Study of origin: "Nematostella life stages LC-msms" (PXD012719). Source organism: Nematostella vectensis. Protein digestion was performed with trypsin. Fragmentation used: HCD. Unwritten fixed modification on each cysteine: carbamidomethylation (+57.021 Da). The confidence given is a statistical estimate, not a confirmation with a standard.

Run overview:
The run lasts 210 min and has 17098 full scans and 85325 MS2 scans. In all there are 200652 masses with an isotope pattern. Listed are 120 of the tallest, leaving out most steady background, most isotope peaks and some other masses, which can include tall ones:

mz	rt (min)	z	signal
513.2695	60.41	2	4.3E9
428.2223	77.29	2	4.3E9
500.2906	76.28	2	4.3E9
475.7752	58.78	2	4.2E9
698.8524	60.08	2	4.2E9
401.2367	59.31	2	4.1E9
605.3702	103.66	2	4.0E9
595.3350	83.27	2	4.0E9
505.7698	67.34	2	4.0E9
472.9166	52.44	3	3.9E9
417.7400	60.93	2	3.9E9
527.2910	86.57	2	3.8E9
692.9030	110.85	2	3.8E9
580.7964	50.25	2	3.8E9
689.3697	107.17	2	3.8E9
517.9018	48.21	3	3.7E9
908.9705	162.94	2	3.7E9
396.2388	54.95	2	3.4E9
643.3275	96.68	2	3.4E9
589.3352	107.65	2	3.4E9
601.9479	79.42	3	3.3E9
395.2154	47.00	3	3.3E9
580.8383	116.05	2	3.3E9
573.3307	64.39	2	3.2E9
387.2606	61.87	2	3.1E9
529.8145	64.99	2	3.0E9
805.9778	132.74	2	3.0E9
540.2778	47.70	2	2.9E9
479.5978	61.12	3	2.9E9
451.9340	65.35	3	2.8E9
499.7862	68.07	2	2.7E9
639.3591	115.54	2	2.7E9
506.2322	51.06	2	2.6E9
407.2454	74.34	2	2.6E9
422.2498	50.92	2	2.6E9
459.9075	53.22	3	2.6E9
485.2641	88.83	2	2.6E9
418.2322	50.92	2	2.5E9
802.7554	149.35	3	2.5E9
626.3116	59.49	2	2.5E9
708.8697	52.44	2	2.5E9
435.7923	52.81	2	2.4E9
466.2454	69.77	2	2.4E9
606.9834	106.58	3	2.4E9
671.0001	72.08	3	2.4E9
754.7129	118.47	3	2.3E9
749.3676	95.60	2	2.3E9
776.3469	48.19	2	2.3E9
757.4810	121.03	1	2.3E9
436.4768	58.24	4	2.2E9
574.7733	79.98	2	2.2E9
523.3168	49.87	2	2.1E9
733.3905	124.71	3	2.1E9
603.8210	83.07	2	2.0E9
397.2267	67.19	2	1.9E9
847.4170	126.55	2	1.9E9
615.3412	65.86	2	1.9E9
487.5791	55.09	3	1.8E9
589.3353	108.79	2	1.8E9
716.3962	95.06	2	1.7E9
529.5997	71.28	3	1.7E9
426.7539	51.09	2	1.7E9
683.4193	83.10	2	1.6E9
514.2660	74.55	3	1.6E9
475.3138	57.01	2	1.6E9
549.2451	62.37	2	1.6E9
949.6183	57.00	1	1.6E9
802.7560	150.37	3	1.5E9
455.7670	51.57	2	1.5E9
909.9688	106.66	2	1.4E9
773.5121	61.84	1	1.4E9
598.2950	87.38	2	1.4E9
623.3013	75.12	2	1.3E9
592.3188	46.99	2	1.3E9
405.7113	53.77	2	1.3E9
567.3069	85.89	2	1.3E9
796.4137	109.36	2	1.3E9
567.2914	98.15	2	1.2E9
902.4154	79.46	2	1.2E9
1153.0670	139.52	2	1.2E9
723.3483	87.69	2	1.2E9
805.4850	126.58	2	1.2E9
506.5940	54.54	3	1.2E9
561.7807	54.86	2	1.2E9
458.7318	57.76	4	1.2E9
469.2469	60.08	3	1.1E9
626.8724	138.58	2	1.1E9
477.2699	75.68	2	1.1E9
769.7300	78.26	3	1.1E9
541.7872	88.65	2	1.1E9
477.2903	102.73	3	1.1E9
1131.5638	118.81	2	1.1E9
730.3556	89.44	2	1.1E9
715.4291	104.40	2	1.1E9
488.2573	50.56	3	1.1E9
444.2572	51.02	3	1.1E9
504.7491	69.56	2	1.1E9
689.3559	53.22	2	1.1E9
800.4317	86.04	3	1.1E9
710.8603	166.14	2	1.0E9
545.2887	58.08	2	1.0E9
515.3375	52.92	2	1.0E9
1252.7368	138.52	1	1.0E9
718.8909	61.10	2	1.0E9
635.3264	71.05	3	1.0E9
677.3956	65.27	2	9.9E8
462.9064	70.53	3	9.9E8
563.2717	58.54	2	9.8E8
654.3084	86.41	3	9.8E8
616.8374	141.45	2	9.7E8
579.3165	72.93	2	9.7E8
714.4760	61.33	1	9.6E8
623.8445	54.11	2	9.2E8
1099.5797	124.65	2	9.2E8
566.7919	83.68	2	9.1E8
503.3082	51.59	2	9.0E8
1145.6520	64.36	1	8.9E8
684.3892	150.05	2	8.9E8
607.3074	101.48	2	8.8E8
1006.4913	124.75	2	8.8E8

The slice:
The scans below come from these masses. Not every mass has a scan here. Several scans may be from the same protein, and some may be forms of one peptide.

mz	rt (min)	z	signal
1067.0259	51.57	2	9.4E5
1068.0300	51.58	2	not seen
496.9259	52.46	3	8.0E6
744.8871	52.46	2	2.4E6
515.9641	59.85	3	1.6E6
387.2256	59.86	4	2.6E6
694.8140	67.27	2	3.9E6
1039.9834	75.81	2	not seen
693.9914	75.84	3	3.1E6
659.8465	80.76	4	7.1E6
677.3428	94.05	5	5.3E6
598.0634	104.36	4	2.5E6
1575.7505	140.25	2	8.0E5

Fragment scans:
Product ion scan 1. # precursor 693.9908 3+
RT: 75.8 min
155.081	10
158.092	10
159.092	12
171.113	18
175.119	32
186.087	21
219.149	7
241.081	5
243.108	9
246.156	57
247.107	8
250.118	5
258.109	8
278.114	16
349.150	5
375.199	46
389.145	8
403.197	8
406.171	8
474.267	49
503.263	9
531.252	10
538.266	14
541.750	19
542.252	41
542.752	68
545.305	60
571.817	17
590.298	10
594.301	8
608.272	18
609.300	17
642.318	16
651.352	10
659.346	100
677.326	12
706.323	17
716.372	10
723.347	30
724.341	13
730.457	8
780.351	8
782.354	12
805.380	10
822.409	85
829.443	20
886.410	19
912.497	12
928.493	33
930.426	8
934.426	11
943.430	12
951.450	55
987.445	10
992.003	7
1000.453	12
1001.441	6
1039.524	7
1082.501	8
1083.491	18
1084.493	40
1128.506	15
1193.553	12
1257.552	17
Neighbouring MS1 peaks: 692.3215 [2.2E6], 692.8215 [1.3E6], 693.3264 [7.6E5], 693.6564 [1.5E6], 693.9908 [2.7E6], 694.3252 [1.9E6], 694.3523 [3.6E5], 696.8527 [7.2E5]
Labelled peaks: 659.35 y6; 822.41 y7; 545.31 y5; 246.16 y2; 951.45 y8; 474.27 y4; 375.20 y3; 175.12 y1; 723.35 b6; 186.09 internal-AN; 886.41 b7; 171.11 internal-AV; 1257.55 b11; 609.30 b5; 706.32 b6-NH3; 642.32 y6-NH3; 278.11 internal-NY; 1128.51 b10; 538.27 b4; 1193.55 y11; 943.43 b8; 1000.45 b9; 934.43 y8-NH3; 531.25 y9-H2O(2+); 805.38 y7-NH3; 158.09 y1-NH3; 243.11 internal-GGQ; 403.20 y7-NH3(2+); 406.17 internal-ANYG; 258.11 internal-QE; 250.12 internal-NY-CO; 349.15 internal-ANY
Peptide call: KFFDANYGGQEYNAVEAR selected as M+1 [99%]
From: Microtubule-associated protein RP/EB family member 1 (NEMVEDRAFT_v1g196354, A7RFB4)

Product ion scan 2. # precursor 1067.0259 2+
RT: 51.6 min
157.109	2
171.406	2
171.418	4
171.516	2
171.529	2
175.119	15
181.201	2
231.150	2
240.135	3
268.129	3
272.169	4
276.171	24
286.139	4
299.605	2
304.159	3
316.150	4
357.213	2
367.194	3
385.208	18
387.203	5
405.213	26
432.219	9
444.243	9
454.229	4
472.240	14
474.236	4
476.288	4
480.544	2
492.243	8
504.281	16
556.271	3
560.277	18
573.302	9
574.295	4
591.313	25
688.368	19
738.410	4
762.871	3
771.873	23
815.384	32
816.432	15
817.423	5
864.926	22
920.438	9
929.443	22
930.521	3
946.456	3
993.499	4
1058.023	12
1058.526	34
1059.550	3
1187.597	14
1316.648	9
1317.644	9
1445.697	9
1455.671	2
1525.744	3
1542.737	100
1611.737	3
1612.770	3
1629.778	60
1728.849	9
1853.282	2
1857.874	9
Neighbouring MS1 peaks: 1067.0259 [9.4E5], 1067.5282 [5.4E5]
Labelled peaks: 1542.74 y12; 1629.78 y13; 1058.53 p-NH3(2+); 815.38 y13(2+); 405.21 b3; 591.31 b5; 276.17 b2; 771.87 y12(2+); 929.44 y15(2+); 864.93 y14(2+); 688.37 b6; 560.28 y4; 504.28 b4; 175.12 y1; 816.43 y6; 1187.60 y9; 1058.02 p-H2O(2+); 1317.64 b11; 920.44 y15-H2O(2+); 1316.65 y10; 1728.85 y14; 1857.87 y15; 432.22 y3; 573.30 b5-H2O; 444.24 internal-KEVS; 1445.70 b12; 387.20 b3-H2O; 817.42 b7; 316.15 internal-EVS; 476.29 a4; 574.30 b5-NH3; 993.50 y16(2+); 1612.77 y13-NH3; 946.46 b8; 1611.74 y13-H2O; 762.87 y12-H2O(2+); 304.16 y2; 357.21 internal-KEV; 157.11 y1-H2O
Peptide call: FKEVSPEEEELQKQQER [99%]
From: CAP-Gly domain-containing protein (NEMVEDRAFT_v1g186704, A7S7S7)

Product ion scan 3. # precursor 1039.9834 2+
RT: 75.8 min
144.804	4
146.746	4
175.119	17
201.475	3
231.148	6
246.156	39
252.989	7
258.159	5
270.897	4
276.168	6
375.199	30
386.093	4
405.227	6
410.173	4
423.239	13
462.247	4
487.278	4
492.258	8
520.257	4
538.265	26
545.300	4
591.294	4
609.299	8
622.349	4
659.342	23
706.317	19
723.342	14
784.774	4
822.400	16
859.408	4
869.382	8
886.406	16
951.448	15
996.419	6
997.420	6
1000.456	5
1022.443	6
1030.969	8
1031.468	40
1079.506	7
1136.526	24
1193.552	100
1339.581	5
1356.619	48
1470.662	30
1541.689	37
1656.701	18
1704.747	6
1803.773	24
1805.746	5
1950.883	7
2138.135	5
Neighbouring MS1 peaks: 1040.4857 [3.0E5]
Labelled peaks: 1193.55 y11; 1356.62 y12; 1031.47 p-NH3(2+); 246.16 y2; 1541.69 y14; 1470.66 y13; 375.20 y3; 538.27 b4; 1136.53 y10; 1803.77 y16; 659.34 y6; 706.32 b6-NH3; 1656.70 y15; 175.12 y1; 822.40 y7; 886.41 b7; 951.45 y8; 723.34 b6; 423.24 b3; 1030.97 p-H2O(2+); 609.30 b5; 869.38 b7-NH3; 1950.88 y17; 1079.51 y9; 1704.75 b15; 276.17 b2; 405.23 b3-H2O; 1000.46 b9; 1339.58 y12-NH3; 258.16 b2-H2O; 545.30 y5; 520.26 b4-H2O; 591.29 b5-H2O
Peptide call: KFFDANYGGQEYNAVEAR [99%]
From: Microtubule-associated protein RP/EB family member 1 (NEMVEDRAFT_v1g196354, A7RFB4)

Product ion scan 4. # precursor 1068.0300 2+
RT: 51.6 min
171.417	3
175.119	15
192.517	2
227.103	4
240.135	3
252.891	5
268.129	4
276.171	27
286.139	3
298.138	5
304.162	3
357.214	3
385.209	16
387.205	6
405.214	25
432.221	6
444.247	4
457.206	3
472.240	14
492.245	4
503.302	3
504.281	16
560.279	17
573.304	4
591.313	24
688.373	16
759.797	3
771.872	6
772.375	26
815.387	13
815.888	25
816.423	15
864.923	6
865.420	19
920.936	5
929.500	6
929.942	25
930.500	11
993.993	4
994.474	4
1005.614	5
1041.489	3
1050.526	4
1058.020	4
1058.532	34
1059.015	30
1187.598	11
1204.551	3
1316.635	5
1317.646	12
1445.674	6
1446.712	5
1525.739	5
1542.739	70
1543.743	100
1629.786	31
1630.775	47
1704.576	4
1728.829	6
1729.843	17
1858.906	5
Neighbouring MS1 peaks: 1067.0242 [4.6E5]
Labelled peaks: 1543.74 y12 M+1; 1542.74 y12; 1629.79 y13; 276.17 b2; 772.38 y12(2+) M+1; 815.89 y13(2+) M+1; 405.21 b3; 591.31 b5; 865.42 y14(2+) M+1; 560.28 y4; 1729.84 y14 M+1; 688.37 b6; 504.28 b4; 816.42 y6; 175.12 y1; 815.39 y13(2+); 1317.65 y10 M+1; 1187.60 y9; 1445.67 b12; 432.22 y3; 771.87 y12(2+); 387.21 b3-H2O; 1728.83 y14; 864.92 y14(2+); 920.94 y15-NH3(2+); 1316.64 y10; 444.25 internal-KEVS; 573.30 b5-H2O; 1058.02 p-H2O(2+); 227.10 internal-PE; 357.21 internal-KEV; 1204.55 b10; 304.16 y2
Peptide call: FKEVSPEEEELQKQQER selected as M+2 [99%]
From: CAP-Gly domain-containing protein (NEMVEDRAFT_v1g186704, A7S7S7)

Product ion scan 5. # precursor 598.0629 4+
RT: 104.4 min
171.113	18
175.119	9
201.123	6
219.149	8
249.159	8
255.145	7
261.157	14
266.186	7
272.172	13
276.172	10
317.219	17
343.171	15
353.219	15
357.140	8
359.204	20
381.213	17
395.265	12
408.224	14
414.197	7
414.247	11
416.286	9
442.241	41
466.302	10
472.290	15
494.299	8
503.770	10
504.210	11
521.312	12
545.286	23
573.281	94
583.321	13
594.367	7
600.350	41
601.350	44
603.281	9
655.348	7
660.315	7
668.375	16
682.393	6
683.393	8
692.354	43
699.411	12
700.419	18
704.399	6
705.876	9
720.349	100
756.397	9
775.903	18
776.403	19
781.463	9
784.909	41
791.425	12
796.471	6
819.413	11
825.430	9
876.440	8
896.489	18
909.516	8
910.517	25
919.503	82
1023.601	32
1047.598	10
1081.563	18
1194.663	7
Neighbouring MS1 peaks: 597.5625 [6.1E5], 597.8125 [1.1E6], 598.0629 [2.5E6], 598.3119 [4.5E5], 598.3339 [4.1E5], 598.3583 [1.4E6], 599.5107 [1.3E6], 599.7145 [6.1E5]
Labelled peaks: 720.35 b6; 573.28 b5; 919.50 y8; 692.35 a6; 442.24 b4; 784.91 y14(2+); 545.29 a5; 776.40 y14-H2O(2+) M+1; 775.90 y14-H2O(2+); 171.11 internal-GI; 317.22 y3; 343.17 b3; 791.43 a7; 819.41 b7; 414.25 a4; 276.17 internal-FK; 1047.60 y9; 825.43 y15-H2O(2+); 416.29 y4; 756.40 y13(2+); 705.88 y12(2+); 876.44 b8; 660.32 internal-PGYWVG; 1194.66 y10; 655.35 y11(2+)
Peptide call: RGEVMFVGTTDFKPGYWVGIK selected as M+2 [99%]
From: CAP-Gly domain-containing protein (NEMVEDRAFT_v1g186704, A7S7S7)

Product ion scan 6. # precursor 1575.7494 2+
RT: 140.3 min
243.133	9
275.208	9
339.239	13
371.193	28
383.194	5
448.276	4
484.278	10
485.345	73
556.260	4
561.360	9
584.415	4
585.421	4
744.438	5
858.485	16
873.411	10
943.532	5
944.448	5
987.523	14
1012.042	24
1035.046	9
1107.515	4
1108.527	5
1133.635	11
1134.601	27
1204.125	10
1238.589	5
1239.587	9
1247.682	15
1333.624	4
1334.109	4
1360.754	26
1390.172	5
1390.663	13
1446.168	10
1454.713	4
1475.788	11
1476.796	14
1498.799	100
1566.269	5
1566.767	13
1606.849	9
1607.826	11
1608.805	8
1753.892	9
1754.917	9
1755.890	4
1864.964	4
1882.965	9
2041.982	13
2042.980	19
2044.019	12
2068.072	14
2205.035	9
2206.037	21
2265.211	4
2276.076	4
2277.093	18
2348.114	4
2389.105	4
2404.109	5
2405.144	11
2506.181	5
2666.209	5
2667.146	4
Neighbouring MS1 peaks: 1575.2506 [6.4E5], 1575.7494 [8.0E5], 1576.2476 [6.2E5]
Labelled peaks: 485.35 y4; 371.19 b3; 1134.60 y9; 1360.75 y11; 2206.04 y17; 2042.98 y16; 2277.09 y18; 858.49 y7; 1247.68 y10; 987.52 y8; 1476.80 y12 M+1; 1566.77 p-H2O(2+) M+1; 339.24 internal-PLK; 1390.66 y23(2+) M+1; 1475.79 y12; 2405.14 y20; 484.28 b4; 873.41 b8; 275.21 y2; 1753.89 y14; 243.13 b2; 1882.97 y15; 1606.85 y13; 2666.21 y22; 1390.17 y23(2+); 944.45 b9; 744.44 y6; 2506.18 y21; 1566.27 p-H2O(2+); 1108.53 b10 M+1; 1864.96 y15-H2O; 585.42 y5 M+1; 1107.52 b10; 1333.62 y22(2+); 2348.11 y19; 584.42 y5
Peptide call: IEQLCTGAAYCQ(+0.98)FMDLLFENCVPLKK selected as M+1 [90%]
From: Microtubule-associated protein RP/EB family member 1 (NEMVEDRAFT_v1g196354, A7RFB4)

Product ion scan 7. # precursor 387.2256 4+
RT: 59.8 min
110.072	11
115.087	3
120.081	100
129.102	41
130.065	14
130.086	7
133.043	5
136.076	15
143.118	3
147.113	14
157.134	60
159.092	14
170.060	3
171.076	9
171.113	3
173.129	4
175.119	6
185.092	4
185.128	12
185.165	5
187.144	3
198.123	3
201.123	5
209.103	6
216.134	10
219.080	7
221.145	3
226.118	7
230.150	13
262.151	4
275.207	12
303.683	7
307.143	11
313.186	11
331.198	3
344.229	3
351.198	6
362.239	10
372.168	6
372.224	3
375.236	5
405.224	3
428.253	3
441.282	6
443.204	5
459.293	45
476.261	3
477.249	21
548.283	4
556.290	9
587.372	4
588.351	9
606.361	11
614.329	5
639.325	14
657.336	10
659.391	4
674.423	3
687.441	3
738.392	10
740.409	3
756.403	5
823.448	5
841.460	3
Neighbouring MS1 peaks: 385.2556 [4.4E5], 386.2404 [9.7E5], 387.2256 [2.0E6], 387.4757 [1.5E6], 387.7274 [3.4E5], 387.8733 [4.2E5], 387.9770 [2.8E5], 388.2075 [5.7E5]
Labelled peaks: 120.08 F immonium; 157.13 a2; 459.29 y4; 129.10 y1-H2O; 136.08 Y immonium; 147.11 y1; 230.15 y4(2+); 185.13 b2; 275.21 y2; 606.36 y5; 313.19 internal-PSK; 110.07 H immonium; 362.24 y3; 216.13 internal-SK; 588.35 y5-H2O; 556.29 b5; 303.68 y5(2+); 130.09 y1-NH3; 209.10 internal-AH; 372.17 internal-YAH; 441.28 y4-H2O; 823.45 b8-H2O; 443.20 internal-YAHA; 201.12 internal-TV; 173.13 internal-TV-CO; 185.09 internal-PS; 198.12 internal-SK-H2O; 841.46 b8; 740.41 b7; 221.15 y4-H2O(2+); 344.23 y3-H2O
Peptide call: AIYAHALTVFPSKK [99%]
From: Pre-mRNA-processing factor 6 (NEMVEDRAFT_v1g130381, A7SSX5)
Likely also present: KLGEWAGLCK, charge 3, m/z 387.87; its peaks: 307.14 y2; 428.25 b4; 477.25 y4; 548.28 y5; 614.33 b5

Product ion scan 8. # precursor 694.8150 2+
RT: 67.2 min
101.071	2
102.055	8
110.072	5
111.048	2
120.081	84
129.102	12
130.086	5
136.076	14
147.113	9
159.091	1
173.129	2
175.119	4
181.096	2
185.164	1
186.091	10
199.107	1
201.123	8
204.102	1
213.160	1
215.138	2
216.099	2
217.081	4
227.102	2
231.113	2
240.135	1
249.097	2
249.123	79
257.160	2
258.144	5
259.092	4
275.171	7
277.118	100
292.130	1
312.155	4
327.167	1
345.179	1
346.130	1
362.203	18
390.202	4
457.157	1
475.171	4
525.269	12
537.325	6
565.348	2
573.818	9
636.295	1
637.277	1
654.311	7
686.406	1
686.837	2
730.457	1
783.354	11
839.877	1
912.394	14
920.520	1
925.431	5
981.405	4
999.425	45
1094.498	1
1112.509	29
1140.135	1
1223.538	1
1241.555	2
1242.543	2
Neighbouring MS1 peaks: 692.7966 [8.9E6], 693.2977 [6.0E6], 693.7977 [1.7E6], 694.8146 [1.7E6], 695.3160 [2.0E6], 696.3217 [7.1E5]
Labelled peaks: 277.12 b2; 120.08 F immonium; 249.12 a2; 999.43 y8; 1112.51 y9; 362.20 y3; 912.39 y7; 136.08 Y immonium; 525.27 y4; 129.10 y1-H2O; 783.35 y6; 147.11 y1; 102.06 E immonium; 201.12 internal-IS; 654.31 y5; 275.17 y2; 258.14 y2-NH3; 130.09 y1-NH3; 390.20 b3; 475.17 internal-SEEE; 217.08 internal-SE; 259.09 internal-EE; 216.10 internal-SQ; 1241.56 y10; 257.16 y2-H2O; 173.13 internal-IS-CO; 101.07 Q immonium; 1094.50 y9-H2O; 1223.54 y10-H2O; 637.28 y5-NH3; 345.18 y3-NH3; 636.30 y5-H2O
Peptide call: FEISEEEYSQK [99%]
From: CAP-Gly domain-containing protein (NEMVEDRAFT_v1g186704, A7S7S7)

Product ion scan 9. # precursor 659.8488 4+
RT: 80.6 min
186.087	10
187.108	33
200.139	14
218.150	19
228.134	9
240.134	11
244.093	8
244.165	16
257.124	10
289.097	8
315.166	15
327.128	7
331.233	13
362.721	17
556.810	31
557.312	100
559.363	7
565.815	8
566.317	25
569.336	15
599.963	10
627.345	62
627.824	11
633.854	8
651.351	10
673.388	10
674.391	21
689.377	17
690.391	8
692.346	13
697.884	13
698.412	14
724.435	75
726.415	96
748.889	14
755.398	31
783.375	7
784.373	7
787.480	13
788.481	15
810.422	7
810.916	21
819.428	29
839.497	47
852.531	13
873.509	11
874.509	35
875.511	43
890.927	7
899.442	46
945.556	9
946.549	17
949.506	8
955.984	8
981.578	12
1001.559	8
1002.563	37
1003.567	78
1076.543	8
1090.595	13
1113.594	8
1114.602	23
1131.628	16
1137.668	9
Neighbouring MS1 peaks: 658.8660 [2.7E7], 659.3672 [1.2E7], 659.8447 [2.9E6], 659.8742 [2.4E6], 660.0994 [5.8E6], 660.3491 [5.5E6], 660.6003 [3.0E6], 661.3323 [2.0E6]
Labelled peaks: 726.42 b6; 724.44 y6; 627.35 b5; 839.50 b7; 899.44 y15(2+); 755.40 y13(2+); 819.43 y14(2+); 810.92 y14-NH3(2+); 689.38 y12-NH3(2+); 362.72 y6(2+); 569.34 y10(2+); 852.53 y7; 697.88 y12(2+); 981.58 y8; 599.96 y15(3+); 1137.67 y10; 955.98 y16(2+); 633.85 y11(2+); 244.09 internal-QD; 289.10 internal-CQ; 890.93 y15-NH3(2+); 810.42 y14-H2O(2+)
Peptide call: LRDIEVLCQDQEGVEKPPIIER [99%]
From: Microtubule-associated protein RP/EB family member 1 (NEMVEDRAFT_v1g196354, A7RFB4)
Likely also present: SVQGASLDNILAK, charge 2, m/z 658.36; its peaks: 187.11 b2; 218.15 y2; 315.17 b3; 331.23 y3; 673.39 y6; 873.51 y8; 1001.56 y10

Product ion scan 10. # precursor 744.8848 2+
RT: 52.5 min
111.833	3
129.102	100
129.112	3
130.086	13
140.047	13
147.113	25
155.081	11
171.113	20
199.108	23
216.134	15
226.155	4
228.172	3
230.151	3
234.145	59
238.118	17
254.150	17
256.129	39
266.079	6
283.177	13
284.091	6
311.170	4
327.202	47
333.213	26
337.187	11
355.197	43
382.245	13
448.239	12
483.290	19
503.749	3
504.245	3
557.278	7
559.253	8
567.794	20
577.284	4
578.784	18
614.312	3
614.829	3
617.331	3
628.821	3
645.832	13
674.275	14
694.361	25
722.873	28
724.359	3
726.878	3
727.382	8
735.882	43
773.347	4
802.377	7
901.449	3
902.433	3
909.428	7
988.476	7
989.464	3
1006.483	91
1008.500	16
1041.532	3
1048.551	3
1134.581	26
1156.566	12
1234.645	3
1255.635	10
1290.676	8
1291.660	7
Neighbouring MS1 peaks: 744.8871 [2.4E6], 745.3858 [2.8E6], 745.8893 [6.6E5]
Labelled peaks: 129.10 y1-H2O; 1006.48 y9; 234.15 y2; 327.20 a4; 735.88 p-H2O(2+); 355.20 b4; 256.13 b3; 333.21 y3; 1134.58 y10; 694.36 y13(2+); 147.11 y1; 199.11 b2; 567.79 y10(2+); 171.11 a2; 483.29 b5; 578.78 b11(2+); 238.12 b3-H2O; 254.15 internal-PGV; 216.13 y2-H2O; 674.28 internal-PGQFED; 130.09 y1-NH3; 645.83 y12(2+); 382.25 internal-PGVK; 283.18 internal-KPG; 448.24 y4; 1156.57 b11; 337.19 b4-H2O; 155.08 internal-PG; 1255.64 b12; 559.25 internal-PGQFE; 1290.68 y12; 988.48 y9-H2O; 909.43 y8; 577.28 y5; 226.16 internal-KP; 724.36 y6; 617.33 y11(2+); 1041.53 b10; 503.75 y9(2+); 228.17 internal-VK; 989.46 y9-NH3
Peptide call: TPGVKPGQFEDVSK [99%]
From: CAP-Gly domain-containing protein (NEMVEDRAFT_v1g186704, A7S7S7)

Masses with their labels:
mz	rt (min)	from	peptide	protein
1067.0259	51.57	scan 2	FKEVSPEEEELQKQQER	CAP-Gly domain-containing protein (A7S7S7)
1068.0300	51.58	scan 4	FKEVSPEEEELQKQQER selected as M+2	CAP-Gly domain-containing protein (A7S7S7)
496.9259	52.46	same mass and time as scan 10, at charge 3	TPGVKPGQFEDVSK	CAP-Gly domain-containing protein (A7S7S7)
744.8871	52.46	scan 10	TPGVKPGQFEDVSK	CAP-Gly domain-containing protein (A7S7S7)
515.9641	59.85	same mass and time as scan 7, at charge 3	AIYAHALTVFPSKK	Pre-mRNA-processing factor 6 (A7SSX5)
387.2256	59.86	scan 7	AIYAHALTVFPSKK	Pre-mRNA-processing factor 6 (A7SSX5)
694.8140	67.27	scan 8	FEISEEEYSQK	CAP-Gly domain-containing protein (A7S7S7)
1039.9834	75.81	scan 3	KFFDANYGGQEYNAVEAR	Microtubule-associated protein RP/EB family member 1 (A7RFB4)
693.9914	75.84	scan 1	KFFDANYGGQEYNAVEAR selected as M+1	Microtubule-associated protein RP/EB family member 1 (A7RFB4)
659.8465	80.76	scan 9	LRDIEVLCQDQEGVEKPPIIER	Microtubule-associated protein RP/EB family member 1 (A7RFB4)
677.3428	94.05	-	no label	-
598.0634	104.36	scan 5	RGEVMFVGTTDFKPGYWVGIK selected as M+2	CAP-Gly domain-containing protein (A7S7S7)
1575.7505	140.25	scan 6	IEQLCTGAAYCQ(+0.98)FMDLLFENCVPLKK selected as M+1	Microtubule-associated protein RP/EB family member 1 (A7RFB4)

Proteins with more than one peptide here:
- Scans 1, 3, 6 and 9: 3 peptides of Microtubule-associated protein RP/EB family member 1 (NEMVEDRAFT_v1g196354, A7RFB4). These scans cover residues 35-60, 113-130 and 162-183 of its 211 residues.
- Scans 2, 4, 5, 8 and 10: 4 peptides of CAP-Gly domain-containing protein (NEMVEDRAFT_v1g186704, A7S7S7). These scans cover residues 90-103, 107-117, 133-149 and 175-195 of its 246 residues.